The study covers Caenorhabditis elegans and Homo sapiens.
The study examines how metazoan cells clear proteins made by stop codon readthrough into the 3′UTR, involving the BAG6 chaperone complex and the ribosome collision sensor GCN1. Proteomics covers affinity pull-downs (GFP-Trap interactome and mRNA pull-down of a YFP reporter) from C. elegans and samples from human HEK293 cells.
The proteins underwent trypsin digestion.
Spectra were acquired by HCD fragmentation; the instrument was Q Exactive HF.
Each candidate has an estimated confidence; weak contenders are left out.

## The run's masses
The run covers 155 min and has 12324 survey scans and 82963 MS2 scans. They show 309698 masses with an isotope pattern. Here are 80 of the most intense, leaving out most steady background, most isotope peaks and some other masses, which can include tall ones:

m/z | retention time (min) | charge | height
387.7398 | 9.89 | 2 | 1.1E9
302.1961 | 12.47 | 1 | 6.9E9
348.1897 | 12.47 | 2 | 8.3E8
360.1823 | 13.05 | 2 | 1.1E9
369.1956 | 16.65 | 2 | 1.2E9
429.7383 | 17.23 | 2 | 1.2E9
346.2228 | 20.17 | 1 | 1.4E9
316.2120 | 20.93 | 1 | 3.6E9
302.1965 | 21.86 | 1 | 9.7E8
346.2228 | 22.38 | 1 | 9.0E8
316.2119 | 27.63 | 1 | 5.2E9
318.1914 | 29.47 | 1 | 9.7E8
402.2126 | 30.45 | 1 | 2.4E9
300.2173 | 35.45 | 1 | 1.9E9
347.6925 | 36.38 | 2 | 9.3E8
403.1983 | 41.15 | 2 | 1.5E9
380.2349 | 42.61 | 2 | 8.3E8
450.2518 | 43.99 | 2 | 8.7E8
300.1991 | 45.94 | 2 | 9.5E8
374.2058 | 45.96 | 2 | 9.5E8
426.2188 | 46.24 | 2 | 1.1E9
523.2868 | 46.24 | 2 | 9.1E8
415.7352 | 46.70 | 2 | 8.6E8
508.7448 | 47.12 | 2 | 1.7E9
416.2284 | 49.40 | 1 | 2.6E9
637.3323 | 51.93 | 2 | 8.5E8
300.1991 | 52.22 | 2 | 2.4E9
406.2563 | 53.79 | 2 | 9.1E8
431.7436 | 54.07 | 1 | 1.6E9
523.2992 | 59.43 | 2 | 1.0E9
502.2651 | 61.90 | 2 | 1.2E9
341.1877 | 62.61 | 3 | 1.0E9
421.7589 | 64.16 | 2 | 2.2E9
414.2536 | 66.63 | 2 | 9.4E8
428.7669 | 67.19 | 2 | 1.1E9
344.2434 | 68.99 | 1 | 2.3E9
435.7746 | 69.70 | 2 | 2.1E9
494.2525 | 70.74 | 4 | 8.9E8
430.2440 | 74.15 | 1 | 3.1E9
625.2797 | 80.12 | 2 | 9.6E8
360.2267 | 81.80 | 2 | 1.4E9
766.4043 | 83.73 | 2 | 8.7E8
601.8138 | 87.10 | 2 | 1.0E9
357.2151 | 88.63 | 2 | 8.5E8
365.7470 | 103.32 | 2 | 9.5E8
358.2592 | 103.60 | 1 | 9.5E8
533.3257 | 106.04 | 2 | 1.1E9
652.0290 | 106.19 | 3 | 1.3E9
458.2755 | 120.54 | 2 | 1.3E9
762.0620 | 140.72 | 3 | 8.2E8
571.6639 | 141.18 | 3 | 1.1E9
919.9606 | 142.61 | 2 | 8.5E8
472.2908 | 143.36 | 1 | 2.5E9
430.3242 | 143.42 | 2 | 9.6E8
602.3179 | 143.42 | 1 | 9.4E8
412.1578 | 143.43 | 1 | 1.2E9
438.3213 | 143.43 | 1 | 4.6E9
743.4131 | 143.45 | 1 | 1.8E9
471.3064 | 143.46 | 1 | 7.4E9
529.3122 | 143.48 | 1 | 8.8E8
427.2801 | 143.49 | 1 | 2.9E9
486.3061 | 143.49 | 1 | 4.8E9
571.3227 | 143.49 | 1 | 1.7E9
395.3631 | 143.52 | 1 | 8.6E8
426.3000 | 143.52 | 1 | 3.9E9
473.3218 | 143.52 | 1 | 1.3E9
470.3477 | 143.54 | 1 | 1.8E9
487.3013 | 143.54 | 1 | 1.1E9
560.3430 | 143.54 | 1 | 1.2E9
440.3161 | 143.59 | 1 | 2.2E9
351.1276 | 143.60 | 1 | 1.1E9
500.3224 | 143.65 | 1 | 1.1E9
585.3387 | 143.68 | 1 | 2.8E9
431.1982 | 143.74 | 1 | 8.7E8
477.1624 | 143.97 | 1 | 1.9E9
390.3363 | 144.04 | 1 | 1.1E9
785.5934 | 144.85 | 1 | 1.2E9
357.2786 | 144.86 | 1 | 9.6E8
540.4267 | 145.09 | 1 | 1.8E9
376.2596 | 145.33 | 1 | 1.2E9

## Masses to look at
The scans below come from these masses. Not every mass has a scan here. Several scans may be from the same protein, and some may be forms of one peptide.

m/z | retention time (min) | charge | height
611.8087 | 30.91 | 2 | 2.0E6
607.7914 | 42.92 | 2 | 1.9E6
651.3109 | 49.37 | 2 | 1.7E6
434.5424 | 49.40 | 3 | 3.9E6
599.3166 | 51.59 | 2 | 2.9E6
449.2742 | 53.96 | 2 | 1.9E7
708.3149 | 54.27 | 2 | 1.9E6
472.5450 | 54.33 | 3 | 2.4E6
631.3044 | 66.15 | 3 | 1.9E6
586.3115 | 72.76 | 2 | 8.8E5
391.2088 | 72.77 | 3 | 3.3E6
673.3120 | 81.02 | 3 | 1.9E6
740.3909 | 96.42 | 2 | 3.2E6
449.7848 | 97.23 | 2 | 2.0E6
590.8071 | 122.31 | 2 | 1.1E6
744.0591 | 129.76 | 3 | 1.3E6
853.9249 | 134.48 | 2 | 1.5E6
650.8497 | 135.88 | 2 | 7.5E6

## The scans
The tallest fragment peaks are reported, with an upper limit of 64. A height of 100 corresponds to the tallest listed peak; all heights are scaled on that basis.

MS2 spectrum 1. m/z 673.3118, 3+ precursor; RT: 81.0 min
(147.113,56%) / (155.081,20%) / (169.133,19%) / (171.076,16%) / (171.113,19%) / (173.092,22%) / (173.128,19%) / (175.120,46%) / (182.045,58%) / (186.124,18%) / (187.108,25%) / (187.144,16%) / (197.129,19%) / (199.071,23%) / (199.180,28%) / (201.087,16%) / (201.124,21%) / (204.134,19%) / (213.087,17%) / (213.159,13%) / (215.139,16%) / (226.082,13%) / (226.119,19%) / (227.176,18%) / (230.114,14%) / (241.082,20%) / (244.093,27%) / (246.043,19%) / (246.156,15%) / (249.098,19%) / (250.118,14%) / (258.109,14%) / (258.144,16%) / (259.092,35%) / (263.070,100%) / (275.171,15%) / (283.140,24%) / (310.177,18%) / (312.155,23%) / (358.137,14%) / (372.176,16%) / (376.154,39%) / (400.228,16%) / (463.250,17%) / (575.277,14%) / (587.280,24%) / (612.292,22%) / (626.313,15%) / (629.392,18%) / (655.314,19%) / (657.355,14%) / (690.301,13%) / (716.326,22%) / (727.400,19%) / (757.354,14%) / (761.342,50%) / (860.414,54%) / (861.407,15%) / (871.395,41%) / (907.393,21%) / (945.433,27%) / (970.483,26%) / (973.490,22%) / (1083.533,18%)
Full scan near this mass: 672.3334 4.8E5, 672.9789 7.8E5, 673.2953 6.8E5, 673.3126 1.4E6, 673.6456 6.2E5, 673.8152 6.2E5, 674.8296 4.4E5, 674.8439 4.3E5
Peak annotations: 147.113 (y(1)), 945.433 (y(7)), 587.280 (y(4)), 283.140 (b(3)-18), 612.292 (b(6)), 716.326 (y(5)), 310.177 (y(2))
Rank 1: DGKPVDFNEATQEYNYK
ID confidence: 90%

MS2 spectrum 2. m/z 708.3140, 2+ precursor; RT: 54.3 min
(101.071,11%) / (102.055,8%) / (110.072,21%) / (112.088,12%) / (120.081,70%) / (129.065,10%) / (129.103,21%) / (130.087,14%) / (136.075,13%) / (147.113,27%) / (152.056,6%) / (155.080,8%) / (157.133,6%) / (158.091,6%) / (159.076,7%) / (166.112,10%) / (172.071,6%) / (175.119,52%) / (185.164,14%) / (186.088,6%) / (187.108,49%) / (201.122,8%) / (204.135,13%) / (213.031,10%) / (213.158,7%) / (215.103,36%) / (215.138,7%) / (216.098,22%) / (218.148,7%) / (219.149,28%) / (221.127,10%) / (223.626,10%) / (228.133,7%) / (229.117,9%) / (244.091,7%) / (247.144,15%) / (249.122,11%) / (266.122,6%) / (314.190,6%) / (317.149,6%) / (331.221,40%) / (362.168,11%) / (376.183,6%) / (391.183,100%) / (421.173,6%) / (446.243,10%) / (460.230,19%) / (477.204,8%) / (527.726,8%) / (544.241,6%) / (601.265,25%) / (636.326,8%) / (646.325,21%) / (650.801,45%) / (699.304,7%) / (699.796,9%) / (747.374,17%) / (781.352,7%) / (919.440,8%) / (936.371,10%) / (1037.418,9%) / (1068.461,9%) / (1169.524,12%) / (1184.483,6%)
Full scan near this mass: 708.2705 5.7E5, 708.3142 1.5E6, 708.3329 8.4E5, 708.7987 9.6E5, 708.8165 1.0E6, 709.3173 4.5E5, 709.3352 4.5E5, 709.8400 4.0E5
Peak annotations: 391.183 (y(6)^2), 120.081 (Imm-F), 175.119 (y(1)), 187.108 (a(2)), 650.801 (y(11)^2), 331.221 (y(2)), 215.103 (b(2)), 219.149 (VF-28 internal), 601.265 (y(10)^2), 247.144 (VF internal), 136.075 (Imm-Y), 112.088 (Imm-R-17), 249.122 (FT internal), 362.168 (b(3)), 936.371 (y(8)-17), 221.127 (FT-28 internal), 446.243 (y(3)), 1037.418 (y(9)-17), 699.796 (precursor-17^2), 527.726 (y(9)^2), 477.204 (y(8)^2), 699.304 (precursor-18^2), 159.076 (TG internal), 781.352 (y(6)), 158.091 (y(1)-17), 1184.483 (y(10)-17), 544.241 (y(4)-17), 314.190 (y(2)-17), 421.173 (FTGD internal)
Rank 1: DVFTGDGYDDRR
ID confidence: 99%

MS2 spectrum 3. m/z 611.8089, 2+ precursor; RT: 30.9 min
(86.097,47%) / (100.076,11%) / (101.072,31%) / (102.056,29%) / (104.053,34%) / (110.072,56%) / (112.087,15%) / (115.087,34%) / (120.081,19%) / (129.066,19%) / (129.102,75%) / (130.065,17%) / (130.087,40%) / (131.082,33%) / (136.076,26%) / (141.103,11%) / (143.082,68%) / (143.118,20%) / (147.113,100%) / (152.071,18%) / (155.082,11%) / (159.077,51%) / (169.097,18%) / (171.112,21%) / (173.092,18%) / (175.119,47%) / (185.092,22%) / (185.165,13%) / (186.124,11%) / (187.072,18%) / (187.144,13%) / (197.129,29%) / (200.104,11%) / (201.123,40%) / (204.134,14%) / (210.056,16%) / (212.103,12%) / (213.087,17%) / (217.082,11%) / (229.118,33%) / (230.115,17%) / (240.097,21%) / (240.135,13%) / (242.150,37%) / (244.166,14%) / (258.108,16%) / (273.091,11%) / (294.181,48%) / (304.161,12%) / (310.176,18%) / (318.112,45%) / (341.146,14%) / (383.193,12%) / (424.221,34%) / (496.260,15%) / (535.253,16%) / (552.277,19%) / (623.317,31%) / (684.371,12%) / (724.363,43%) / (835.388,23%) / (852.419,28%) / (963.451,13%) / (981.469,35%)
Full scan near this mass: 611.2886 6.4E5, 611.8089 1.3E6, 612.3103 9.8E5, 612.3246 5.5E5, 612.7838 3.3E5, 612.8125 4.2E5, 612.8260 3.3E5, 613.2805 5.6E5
Peak annotations: 147.113 (y(1)), 129.102 (y(1)-18), 143.082 (b(2)), 724.363 (y(6)), 130.087 (y(1)-17), 242.150 (b(3)), 981.469 (y(8)), 424.221 (y(3)), 115.087 (a(2)), 101.072 (Imm-Q), 623.317 (y(5)), 102.056 (Imm-E), 852.419 (y(7)), 136.076 (Imm-Y), 835.388 (y(7)-17), 552.277 (y(4)), 310.176 (y(2)), 535.253 (y(4)-17), 963.451 (y(8)-18)
Rank 1: AAVEQTAQNYK
ID confidence: 99%

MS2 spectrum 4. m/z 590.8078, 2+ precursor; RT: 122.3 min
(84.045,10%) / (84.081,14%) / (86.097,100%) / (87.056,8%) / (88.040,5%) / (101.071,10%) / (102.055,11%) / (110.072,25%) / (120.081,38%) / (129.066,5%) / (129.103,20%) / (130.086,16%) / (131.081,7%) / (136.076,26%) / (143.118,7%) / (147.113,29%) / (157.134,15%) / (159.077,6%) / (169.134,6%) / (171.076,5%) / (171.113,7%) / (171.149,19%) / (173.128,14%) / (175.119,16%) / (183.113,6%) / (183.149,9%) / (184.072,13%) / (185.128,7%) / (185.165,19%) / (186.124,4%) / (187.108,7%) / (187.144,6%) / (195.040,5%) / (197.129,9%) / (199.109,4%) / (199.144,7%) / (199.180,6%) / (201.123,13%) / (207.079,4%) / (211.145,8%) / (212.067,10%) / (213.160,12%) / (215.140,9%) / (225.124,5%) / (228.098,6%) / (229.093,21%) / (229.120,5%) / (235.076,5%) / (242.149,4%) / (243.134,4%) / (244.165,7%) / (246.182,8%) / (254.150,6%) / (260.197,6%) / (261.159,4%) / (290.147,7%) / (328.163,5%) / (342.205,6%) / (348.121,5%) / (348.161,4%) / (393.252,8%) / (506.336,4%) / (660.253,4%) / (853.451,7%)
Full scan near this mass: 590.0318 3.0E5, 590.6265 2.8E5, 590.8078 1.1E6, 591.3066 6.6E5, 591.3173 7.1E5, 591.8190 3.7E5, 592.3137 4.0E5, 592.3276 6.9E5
Peak annotations: 86.097 (Imm-L/I), 120.081 (Imm-F), 147.113 (y(1)), 229.093 (b(2)), 129.103 (y(1)-18), 130.086 (y(1)-17), 84.081 (Imm-K-17), 212.067 (b(2)-17), 246.182 (y(2)), 87.056 (a(1)), 393.252 (y(3)), 853.451 (y(7)), 88.040 (Imm-D), 328.163 (b(3)), 348.121 (TDM internal), 506.336 (y(4))
Rank 1: NNVTDMLFVK
ID confidence: 99%

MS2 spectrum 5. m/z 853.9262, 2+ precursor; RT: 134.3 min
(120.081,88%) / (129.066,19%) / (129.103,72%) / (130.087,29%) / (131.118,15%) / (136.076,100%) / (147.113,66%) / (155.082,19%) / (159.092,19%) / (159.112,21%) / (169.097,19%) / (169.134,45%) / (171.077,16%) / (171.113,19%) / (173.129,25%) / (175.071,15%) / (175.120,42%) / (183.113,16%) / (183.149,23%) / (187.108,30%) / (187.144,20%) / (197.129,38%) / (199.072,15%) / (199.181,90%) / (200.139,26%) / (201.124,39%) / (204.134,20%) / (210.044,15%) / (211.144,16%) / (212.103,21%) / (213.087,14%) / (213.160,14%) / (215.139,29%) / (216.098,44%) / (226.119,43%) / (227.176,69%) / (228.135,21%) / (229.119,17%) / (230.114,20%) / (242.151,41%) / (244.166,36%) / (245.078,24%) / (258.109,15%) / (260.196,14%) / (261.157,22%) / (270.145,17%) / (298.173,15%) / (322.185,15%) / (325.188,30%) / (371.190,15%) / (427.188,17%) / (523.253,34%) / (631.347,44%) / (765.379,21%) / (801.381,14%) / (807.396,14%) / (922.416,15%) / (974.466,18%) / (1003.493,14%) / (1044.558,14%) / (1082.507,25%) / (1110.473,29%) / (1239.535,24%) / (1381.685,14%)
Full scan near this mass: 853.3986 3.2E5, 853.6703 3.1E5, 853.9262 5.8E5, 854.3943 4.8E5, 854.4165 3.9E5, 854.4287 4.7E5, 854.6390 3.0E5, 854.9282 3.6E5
Peak annotations: 199.181 (a(2)), 120.081 (Imm-F), 129.103 (y(1)-18), 227.176 (b(2)), 147.113 (y(1)), 523.253 (y(4)), 130.087 (y(1)-17), 1239.535 (y(11)), 261.157 (y(2)), 922.416 (y(8)), 807.396 (y(7))
Rank 1: LILQEGMDGNIFDNK
ID confidence: 99%

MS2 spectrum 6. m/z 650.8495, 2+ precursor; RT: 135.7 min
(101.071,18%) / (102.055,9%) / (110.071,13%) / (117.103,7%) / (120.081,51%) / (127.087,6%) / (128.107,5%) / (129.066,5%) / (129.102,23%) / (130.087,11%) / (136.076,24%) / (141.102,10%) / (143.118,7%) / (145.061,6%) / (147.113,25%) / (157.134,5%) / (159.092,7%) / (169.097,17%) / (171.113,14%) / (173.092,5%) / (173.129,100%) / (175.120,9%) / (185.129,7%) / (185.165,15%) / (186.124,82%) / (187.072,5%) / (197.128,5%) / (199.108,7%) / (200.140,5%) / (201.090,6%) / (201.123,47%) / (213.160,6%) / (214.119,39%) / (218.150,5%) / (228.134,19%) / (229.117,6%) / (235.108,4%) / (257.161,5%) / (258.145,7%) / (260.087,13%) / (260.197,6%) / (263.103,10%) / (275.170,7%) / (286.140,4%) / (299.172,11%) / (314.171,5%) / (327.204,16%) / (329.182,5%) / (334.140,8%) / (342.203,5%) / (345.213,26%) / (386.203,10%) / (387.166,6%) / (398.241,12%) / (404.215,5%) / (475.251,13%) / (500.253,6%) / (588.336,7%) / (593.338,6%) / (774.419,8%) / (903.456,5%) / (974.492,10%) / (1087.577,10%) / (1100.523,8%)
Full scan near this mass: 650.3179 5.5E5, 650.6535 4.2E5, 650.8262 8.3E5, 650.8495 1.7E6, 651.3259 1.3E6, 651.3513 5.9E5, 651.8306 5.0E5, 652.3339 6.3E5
Peak annotations: 186.124 (a(2)), 214.119 (b(2)), 147.113 (y(1)), 129.102 (y(1)-18), 101.071 (Imm-Q), 327.204 (b(3)), 475.251 (y(4)), 398.241 (b(4)), 130.087 (y(1)-17), 1087.577 (y(9)), 386.203 (y(3)-18), 974.492 (y(8)), 102.055 (Imm-E), 774.419 (y(6)), 275.170 (y(2)), 258.145 (y(2)-17), 159.092 (Imm-W), 588.336 (y(5)), 500.253 (LAEW internal), 387.166 (AEW internal), 404.215 (y(3)), 257.161 (y(2)-18), 903.456 (y(7)), 314.171 (LAE internal)
Rank 1: NVLAEWLAEQK
ID confidence: 99%

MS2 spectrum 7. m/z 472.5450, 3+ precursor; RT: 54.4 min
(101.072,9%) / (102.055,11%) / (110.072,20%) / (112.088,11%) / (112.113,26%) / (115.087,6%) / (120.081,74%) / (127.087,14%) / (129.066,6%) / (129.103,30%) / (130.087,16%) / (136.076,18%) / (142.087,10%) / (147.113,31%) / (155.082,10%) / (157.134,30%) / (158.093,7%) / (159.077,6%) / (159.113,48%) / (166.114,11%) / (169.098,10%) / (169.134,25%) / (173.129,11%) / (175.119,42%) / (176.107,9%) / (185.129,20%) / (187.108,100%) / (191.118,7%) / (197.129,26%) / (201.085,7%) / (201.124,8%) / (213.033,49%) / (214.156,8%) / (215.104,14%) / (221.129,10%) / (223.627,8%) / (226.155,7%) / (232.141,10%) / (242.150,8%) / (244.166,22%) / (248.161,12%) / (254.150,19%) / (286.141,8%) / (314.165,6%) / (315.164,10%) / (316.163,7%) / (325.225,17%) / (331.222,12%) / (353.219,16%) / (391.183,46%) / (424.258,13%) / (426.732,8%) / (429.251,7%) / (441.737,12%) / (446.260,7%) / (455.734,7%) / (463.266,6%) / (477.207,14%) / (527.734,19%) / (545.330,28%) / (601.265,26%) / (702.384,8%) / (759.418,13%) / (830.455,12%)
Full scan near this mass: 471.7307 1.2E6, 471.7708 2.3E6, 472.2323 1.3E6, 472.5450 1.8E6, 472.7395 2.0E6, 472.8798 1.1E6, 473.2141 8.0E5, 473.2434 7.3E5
Same neutral mass as scan 2, in a different charge state and at about the same time. Shared peaks include scan 2's b(2), y(1), y(2), y(6)^2, y(8)^2, y(9)^2 and y(10)^2.
Peak annotations: 187.108 (a(2)), 120.081 (Imm-F), 391.183 (y(6)^2), 175.119 (y(1)), 601.265 (y(10)^2), 527.734 (y(9)^2), 136.076 (Imm-Y), 215.104 (b(2)), 477.207 (y(8)^2), 331.222 (y(2)), 166.114 (y(2)^2), 112.088 (Imm-R-17), 223.627 (y(3)^2), 158.093 (y(1)-17)
Rank 1: DVFTGDGYDDRR
ID confidence: 99%

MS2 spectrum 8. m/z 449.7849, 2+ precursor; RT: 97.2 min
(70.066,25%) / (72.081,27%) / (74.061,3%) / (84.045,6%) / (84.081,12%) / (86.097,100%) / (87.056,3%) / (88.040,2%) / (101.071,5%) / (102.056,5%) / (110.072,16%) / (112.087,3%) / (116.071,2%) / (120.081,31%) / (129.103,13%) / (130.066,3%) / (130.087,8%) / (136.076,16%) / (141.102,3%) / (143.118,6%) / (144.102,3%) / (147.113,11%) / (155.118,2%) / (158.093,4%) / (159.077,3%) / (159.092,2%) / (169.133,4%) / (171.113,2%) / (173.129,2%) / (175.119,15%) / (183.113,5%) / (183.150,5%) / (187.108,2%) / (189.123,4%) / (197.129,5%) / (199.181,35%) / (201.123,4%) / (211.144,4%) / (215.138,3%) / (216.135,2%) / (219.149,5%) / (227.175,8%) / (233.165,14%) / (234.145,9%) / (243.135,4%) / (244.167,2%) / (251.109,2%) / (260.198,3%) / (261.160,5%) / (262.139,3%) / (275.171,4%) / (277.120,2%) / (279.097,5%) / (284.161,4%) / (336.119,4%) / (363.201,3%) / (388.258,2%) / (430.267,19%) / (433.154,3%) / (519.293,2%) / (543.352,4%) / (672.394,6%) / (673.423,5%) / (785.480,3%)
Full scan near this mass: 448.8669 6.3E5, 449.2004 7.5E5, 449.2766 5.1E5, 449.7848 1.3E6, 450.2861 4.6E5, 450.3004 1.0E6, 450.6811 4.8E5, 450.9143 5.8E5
Peak annotations: 86.097 (Imm-L/I), 199.181 (a(2)), 72.081 (Imm-V), 70.066 (Imm-P), 430.267 (y(4)), 129.103 (y(1)-18), 84.081 (Imm-K-17), 147.113 (y(1)), 234.145 (y(2)), 130.087 (y(1)-17), 227.175 (b(2)), 84.045 (Imm-E-18), 672.394 (y(6)), 102.056 (Imm-E), 183.150 (LP-28 internal), 197.129 (PV internal), 543.352 (y(5)), 211.144 (LP internal), 169.133 (PV-28 internal), 284.161 (PVS internal), 243.135 (LE internal), 215.138 (LE-28 internal), 785.480 (y(7)), 216.135 (y(2)-18), 187.108 (VS internal)
Rank 1: LLELPVSK
ID confidence: 99%

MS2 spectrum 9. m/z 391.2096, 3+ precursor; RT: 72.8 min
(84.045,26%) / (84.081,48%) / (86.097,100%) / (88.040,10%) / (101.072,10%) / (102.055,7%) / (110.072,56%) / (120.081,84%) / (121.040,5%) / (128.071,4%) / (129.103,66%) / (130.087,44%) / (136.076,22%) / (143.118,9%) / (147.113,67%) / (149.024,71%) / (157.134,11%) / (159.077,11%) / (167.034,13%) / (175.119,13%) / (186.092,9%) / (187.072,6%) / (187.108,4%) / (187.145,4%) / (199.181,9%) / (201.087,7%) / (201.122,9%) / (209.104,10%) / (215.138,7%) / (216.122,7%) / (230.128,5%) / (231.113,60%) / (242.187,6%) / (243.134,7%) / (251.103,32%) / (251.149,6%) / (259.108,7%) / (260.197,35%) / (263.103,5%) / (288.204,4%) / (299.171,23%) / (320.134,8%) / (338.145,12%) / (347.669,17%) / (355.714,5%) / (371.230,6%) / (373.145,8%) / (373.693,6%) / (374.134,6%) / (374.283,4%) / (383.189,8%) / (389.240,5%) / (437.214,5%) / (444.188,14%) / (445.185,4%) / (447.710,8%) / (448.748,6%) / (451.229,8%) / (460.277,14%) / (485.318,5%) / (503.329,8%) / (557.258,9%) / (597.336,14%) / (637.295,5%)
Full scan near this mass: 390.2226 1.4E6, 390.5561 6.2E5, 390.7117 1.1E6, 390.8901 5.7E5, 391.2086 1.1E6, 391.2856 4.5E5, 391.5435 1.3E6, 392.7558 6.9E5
Peak annotations: 86.097 (Imm-L/I), 120.081 (Imm-F), 147.113 (y(1)), 129.103 (y(1)-18), 110.072 (Imm-H), 84.081 (Imm-K-17), 130.087 (y(1)-17), 260.197 (y(2)), 84.045 (Imm-E-18), 299.171 (y(5)^2), 347.669 (b(6)-18^2), 444.188 (b(4)-18), 460.277 (y(4)), 597.336 (y(5)), 338.145 (HAE internal), 159.077 (DA-28 internal), 209.104 (HA internal), 88.040 (Imm-D), 101.072 (a(1)), 320.134 (HAE-18 internal), 451.229 (IHAE internal), 383.189 (b(7)-18^2), 447.710 (b(8)-18^2), 102.055 (Imm-E), 201.087 (AE internal), 259.108 (b(2)-17), 215.138 (EL-28 internal), 243.134 (EL internal), 187.072 (DA internal), 374.134 (b(3)-17), 251.149 (IH internal), 448.748 (y(8)^2), 371.230 (y(3)-18), 242.187 (y(2)-18), 263.103 (FD internal), 437.214 (DAIH internal), 389.240 (y(3)), 355.714 (y(6)^2)
Rank 1: QFDAIHAELK
ID confidence: 99%

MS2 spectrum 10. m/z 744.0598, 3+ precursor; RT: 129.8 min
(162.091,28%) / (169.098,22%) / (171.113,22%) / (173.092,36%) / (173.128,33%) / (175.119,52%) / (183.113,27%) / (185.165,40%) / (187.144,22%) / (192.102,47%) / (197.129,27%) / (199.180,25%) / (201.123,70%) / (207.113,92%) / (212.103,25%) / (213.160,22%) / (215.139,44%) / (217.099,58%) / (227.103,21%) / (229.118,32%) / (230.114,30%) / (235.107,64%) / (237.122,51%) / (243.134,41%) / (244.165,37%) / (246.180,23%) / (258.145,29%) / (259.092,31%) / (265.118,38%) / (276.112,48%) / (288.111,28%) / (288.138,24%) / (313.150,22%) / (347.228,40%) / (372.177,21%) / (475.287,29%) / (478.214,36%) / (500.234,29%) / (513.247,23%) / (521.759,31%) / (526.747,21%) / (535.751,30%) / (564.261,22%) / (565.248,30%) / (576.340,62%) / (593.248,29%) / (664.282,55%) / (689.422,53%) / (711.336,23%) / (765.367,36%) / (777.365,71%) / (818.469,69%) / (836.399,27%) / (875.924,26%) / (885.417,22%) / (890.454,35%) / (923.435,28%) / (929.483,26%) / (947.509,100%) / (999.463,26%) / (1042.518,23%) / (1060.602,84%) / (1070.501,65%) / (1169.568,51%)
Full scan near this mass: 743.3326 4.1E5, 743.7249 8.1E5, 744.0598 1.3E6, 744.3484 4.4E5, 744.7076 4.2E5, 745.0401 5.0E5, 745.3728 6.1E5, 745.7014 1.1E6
Peak annotations: 947.509 (y(8)), 207.113 (a(2)), 1070.501 (b(10)), 235.107 (b(2)), 576.340 (y(5)), 217.099 (b(2)-18), 689.422 (y(6)), 1169.568 (b(11)), 347.228 (y(3)), 535.751 (b(10)^2), 500.234 (b(9)^2), 475.287 (y(4)), 999.463 (b(9)), 288.138 (b(3)-18), 246.180 (y(2)), 885.417 (b(8)), 526.747 (b(10)-18^2), 372.177 (IEE internal)
Rank 1: FSATVNHQNAVIEELTQTVK via the M+1 peak
ID confidence: 99%

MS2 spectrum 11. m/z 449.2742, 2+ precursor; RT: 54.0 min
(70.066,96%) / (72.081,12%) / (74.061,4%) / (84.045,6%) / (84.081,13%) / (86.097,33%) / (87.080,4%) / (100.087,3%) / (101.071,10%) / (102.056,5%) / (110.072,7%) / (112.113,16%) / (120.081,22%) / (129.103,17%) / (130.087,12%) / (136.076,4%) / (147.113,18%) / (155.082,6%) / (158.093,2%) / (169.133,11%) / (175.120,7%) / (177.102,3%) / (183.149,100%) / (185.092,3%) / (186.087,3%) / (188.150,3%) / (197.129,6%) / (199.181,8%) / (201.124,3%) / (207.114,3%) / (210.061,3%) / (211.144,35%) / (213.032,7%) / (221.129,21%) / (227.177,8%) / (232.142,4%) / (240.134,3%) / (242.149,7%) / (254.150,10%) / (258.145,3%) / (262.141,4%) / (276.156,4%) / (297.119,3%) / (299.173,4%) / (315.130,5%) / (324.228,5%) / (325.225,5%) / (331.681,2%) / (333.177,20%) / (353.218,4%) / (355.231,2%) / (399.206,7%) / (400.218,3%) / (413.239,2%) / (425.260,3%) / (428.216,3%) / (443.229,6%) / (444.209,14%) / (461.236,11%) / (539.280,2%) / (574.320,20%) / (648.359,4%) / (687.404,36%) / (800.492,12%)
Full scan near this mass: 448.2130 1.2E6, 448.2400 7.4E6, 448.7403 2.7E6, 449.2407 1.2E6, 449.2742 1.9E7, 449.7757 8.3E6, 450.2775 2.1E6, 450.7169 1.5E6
Peak annotations: 183.149 (a(2)), 70.066 (Imm-P), 687.404 (y(6)), 211.144 (b(2)), 86.097 (Imm-L/I), 574.320 (y(5)), 333.177 (y(3)), 147.113 (y(1)), 129.103 (y(1)-18), 444.209 (y(4)-17), 84.081 (Imm-K-17), 800.492 (y(7)), 130.087 (y(1)-17), 461.236 (y(4)), 101.071 (Imm-Q), 199.181 (II-28 internal), 227.177 (II internal), 242.149 (LQ internal), 443.229 (y(4)-18), 84.045 (Imm-E-18), 324.228 (b(3)), 315.130 (QGE internal), 102.056 (Imm-E), 276.156 (y(2)), 299.173 (LQG internal), 428.216 (LQGE internal), 186.087 (QG internal), 258.145 (y(2)-18), 297.119 (QGE-18 internal), 355.231 (ILQ internal), 158.093 (QG-28 internal)
Rank 1: PIILQGEK
ID confidence: 99%

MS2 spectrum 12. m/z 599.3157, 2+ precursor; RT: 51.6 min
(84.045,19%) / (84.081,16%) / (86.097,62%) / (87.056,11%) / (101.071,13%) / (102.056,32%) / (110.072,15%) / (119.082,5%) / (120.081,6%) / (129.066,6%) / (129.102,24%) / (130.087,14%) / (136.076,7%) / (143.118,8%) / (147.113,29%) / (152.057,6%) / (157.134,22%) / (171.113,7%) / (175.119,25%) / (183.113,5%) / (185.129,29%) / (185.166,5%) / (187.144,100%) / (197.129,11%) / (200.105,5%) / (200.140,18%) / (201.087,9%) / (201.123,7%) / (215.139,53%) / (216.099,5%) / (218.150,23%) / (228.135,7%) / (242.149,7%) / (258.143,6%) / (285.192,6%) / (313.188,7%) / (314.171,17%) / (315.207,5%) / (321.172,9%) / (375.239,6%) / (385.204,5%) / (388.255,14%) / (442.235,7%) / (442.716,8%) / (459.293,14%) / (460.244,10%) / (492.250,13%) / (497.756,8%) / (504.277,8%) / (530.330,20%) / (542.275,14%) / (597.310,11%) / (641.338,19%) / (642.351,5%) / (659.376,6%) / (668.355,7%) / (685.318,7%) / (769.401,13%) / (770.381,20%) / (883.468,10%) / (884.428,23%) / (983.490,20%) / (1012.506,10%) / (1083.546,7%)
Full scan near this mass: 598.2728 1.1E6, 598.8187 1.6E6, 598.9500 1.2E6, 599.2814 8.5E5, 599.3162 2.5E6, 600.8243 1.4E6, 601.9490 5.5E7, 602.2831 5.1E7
Peak annotations: 187.144 (a(2)), 86.097 (Imm-L/I), 215.139 (b(2)), 175.119 (y(1)), 884.428 (y(8)), 983.490 (y(9)), 110.072 (Imm-H), 492.250 (y(9)^2), 769.401 (y(7)), 197.129 (b(2)-18), 597.310 (y(5)), 460.244 (y(4)), 442.716 (y(8)^2), 143.118 (GI-28 internal), 442.235 (y(4)-18), 668.355 (y(6)), 171.113 (GI internal), 385.204 (y(7)^2)
Rank 1: TLVDTAHGIDR
ID confidence: 99%

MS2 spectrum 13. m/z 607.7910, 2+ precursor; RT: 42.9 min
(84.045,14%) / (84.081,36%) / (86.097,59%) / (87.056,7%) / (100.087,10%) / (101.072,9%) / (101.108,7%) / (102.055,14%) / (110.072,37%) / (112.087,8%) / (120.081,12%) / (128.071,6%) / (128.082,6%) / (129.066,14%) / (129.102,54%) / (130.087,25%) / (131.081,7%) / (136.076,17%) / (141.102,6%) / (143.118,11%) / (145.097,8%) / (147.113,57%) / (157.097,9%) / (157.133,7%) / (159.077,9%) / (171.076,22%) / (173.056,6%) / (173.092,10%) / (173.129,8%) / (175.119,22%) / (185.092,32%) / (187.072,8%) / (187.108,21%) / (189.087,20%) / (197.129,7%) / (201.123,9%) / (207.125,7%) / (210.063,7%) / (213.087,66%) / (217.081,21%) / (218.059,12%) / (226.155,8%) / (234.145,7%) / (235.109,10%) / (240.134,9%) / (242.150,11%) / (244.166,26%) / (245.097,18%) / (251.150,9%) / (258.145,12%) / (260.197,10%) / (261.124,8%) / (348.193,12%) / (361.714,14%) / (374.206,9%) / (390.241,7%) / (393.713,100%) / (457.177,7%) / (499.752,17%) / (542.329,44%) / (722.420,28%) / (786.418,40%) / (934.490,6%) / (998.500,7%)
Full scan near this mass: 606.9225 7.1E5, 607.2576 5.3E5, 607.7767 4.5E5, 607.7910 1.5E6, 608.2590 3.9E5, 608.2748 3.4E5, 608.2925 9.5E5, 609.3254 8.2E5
Peak annotations: 393.713 (y(7)^2), 86.097 (Imm-L/I), 147.113 (y(1)), 129.102 (y(1)-18), 542.329 (y(5)), 786.418 (y(7)), 84.081 (Imm-K-17), 722.420 (y(7)-64), 130.087 (y(1)-17), 217.081 (b(2)), 189.087 (a(2)), 499.752 (y(9)^2), 361.714 (y(7)-64^2), 260.197 (y(2)), 457.177 (PDPM[Oxidation] internal), 87.056 (Imm-N), 998.500 (y(9)), 101.108 (Imm-K)
Rank 1: TDPDPM[Oxidation]PANIK
ID confidence: 99%

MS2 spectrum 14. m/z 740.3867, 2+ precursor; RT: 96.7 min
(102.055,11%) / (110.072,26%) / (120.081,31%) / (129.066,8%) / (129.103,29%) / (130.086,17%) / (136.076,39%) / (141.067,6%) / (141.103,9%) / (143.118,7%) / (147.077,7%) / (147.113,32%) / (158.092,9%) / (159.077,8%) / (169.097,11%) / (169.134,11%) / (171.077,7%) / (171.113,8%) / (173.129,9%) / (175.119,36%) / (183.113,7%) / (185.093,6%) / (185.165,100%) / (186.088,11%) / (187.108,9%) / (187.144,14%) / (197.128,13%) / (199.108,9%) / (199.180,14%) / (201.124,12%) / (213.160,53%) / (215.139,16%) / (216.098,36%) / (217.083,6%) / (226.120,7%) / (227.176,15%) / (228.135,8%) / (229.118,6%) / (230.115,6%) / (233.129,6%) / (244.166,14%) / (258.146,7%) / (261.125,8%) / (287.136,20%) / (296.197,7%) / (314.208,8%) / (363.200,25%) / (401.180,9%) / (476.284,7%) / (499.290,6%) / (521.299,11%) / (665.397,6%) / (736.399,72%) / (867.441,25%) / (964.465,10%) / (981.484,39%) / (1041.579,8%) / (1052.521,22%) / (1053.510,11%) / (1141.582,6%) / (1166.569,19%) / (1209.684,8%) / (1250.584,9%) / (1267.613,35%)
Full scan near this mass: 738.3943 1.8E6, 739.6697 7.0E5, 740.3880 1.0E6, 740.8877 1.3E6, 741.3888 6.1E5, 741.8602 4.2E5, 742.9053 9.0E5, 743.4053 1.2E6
Peak annotations: 185.165 (a(2)), 736.399 (y(6)), 213.160 (b(2)), 981.484 (y(8)), 136.076 (Imm-Y), 216.098 (TN internal), 175.119 (y(1)), 1267.613 (y(11)), 363.200 (y(3)), 867.441 (y(7)), 1052.521 (y(9)), 287.136 (TNA internal), 1166.569 (y(10)), 215.139 (IT internal), 187.144 (IT-28 internal), 197.128 (IT-18 internal), 201.124 (IS internal), 186.088 (NA internal), 964.465 (y(8)-17), 1250.584 (y(11)-17), 158.092 (y(1)-17), 401.180 (TNAN internal), 173.129 (IS-28 internal), 314.208 (b(3)), 261.125 (PY internal), 183.113 (IS-18 internal), 296.197 (b(3)-18), 476.284 (y(4)), 499.290 (b(5)), 233.129 (PY-28 internal)
Rank 1: VITNANMPYISTR
ID confidence: 99%

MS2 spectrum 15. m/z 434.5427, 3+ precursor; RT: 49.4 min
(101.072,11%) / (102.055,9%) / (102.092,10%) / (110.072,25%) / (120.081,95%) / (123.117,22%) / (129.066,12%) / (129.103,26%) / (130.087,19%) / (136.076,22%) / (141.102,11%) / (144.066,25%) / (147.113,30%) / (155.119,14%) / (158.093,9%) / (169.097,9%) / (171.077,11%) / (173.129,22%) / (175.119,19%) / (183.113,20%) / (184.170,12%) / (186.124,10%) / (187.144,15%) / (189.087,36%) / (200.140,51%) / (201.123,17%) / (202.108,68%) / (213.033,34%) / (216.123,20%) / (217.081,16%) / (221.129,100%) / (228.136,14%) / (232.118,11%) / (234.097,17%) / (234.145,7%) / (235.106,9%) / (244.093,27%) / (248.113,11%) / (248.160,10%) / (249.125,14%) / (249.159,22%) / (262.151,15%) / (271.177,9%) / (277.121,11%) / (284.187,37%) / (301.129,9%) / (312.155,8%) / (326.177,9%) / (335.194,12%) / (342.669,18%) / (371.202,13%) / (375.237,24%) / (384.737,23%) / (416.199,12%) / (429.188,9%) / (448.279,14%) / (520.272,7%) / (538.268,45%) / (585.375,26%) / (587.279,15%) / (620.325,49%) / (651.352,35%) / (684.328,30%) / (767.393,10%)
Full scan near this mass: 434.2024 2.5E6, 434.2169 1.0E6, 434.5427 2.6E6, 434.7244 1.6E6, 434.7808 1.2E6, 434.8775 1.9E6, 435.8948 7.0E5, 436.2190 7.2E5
Peak annotations: 120.081 (Imm-F), 200.140 (a(2)), 684.328 (y(6)), 147.113 (y(1)), 244.093 (AGD internal), 129.103 (y(1)-18), 110.072 (Imm-H), 130.087 (y(1)-17), 342.669 (y(6)^2), 587.279 (y(5)), 228.136 (b(2)), 371.202 (y(3)), 416.199 (y(7)^2), 271.177 (a(3)), 102.055 (Imm-E), 234.145 (y(2))
Rank 1: NLAGDFPSEHSK
ID confidence: 99%

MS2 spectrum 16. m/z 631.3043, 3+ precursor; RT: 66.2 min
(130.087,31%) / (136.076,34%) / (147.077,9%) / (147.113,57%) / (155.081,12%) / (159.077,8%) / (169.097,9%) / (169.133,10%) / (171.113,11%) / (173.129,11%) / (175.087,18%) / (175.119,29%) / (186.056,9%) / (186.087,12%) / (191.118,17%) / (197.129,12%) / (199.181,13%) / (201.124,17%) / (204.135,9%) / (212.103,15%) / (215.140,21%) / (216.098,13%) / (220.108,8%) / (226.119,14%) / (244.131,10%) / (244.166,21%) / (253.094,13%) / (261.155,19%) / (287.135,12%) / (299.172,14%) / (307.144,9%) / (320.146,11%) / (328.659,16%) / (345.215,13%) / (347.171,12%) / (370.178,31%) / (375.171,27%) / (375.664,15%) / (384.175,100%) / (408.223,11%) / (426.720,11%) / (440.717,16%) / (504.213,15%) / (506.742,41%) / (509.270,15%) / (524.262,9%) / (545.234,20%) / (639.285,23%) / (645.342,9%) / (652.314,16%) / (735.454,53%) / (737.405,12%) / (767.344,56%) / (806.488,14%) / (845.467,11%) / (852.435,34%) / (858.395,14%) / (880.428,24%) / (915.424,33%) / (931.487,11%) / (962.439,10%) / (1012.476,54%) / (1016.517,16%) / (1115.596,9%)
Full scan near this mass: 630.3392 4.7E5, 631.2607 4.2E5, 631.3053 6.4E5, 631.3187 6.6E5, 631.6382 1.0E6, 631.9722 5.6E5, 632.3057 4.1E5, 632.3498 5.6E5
Peak annotations: 384.175 (b(6)^2), 147.113 (y(1)), 767.344 (b(6)), 1012.476 (y(9)), 506.742 (y(9)^2), 852.435 (a(7)), 136.076 (Imm-Y), 915.424 (y(8)), 130.087 (y(1)-17), 375.171 (b(6)-18^2), 880.428 (b(7)), 639.285 (b(5)), 261.155 (y(2)), 440.717 (b(7)^2), 212.103 (PGG internal), 509.270 (y(4)), 375.664 (b(6)-17^2), 504.213 (PGGYE internal), 858.395 (y(7)), 253.094 (b(2)), 155.081 (PG internal), 408.223 (y(3)), 320.146 (b(5)^2), 244.131 (y(2)-17), 524.262 (HRTE internal)
Rank 1: DHRTEQLPGGYETFNK
ID confidence: 99%

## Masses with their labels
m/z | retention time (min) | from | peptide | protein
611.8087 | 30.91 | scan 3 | AAVEQTAQNYK | rabn-5
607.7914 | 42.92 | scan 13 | TDPDPM[Oxidation]PANIK | pat-12
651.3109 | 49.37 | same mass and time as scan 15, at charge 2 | NLAGDFPSEHSK | pat-12
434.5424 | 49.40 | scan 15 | NLAGDFPSEHSK | pat-12
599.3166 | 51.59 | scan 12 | TLVDTAHGIDR | Beta-glucuronidase (Q95Q32)
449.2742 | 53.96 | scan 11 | PIILQGEK | ipgm-1
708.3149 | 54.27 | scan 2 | DVFTGDGYDDRR | pat-12
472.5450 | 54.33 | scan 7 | DVFTGDGYDDRR | pat-12
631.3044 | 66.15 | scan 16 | DHRTEQLPGGYETFNK | pat-12
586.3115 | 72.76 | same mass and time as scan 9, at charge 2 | QFDAIHAELK | toe-1
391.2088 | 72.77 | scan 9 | QFDAIHAELK | toe-1
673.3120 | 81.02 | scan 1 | DGKPVDFNEATQEYNYK | pat-12
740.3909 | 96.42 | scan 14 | VITNANMPYISTR | pat-12
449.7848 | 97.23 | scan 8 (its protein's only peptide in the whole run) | LLELPVSK | cft-1 (rests on one peptide)
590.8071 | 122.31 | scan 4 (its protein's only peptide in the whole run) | NNVTDMLFVK | cnnm-1 (rests on one peptide)
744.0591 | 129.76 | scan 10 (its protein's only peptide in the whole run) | FSATVNHQNAVIEELTQTVK via the M+1 peak | Cilia- and flagella-associated protein 157 (Q95XJ5) (rests on one peptide)
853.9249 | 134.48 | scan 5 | LILQEGMDGNIFDNK | toe-1
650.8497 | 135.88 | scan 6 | NVLAEWLAEQK | ipgm-1

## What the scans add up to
- Scans 1, 2, 7, 13, 14, 15 and 16: 6 peptides of Protein pat-12 (pat-12, Q95QA6). These scans cover residues 96-108, 115-126, 253-263, 501-512, 607-622 and 635-651 of its 663 residues.
- Scans 5 and 9: 2 peptides of HEAT repeat-containing protein 1 homolog (toe-1, Q23495). These scans cover residues 397-411 and 428-437 of its 1650 residues.
- Scans 6 and 11: 2 peptides of 2,3-bisphosphoglycerate-independent phosphoglycerate mutase (ipgm-1, G5EFZ1). These scans cover residues 262-269 and 338-348 of its 539 residues.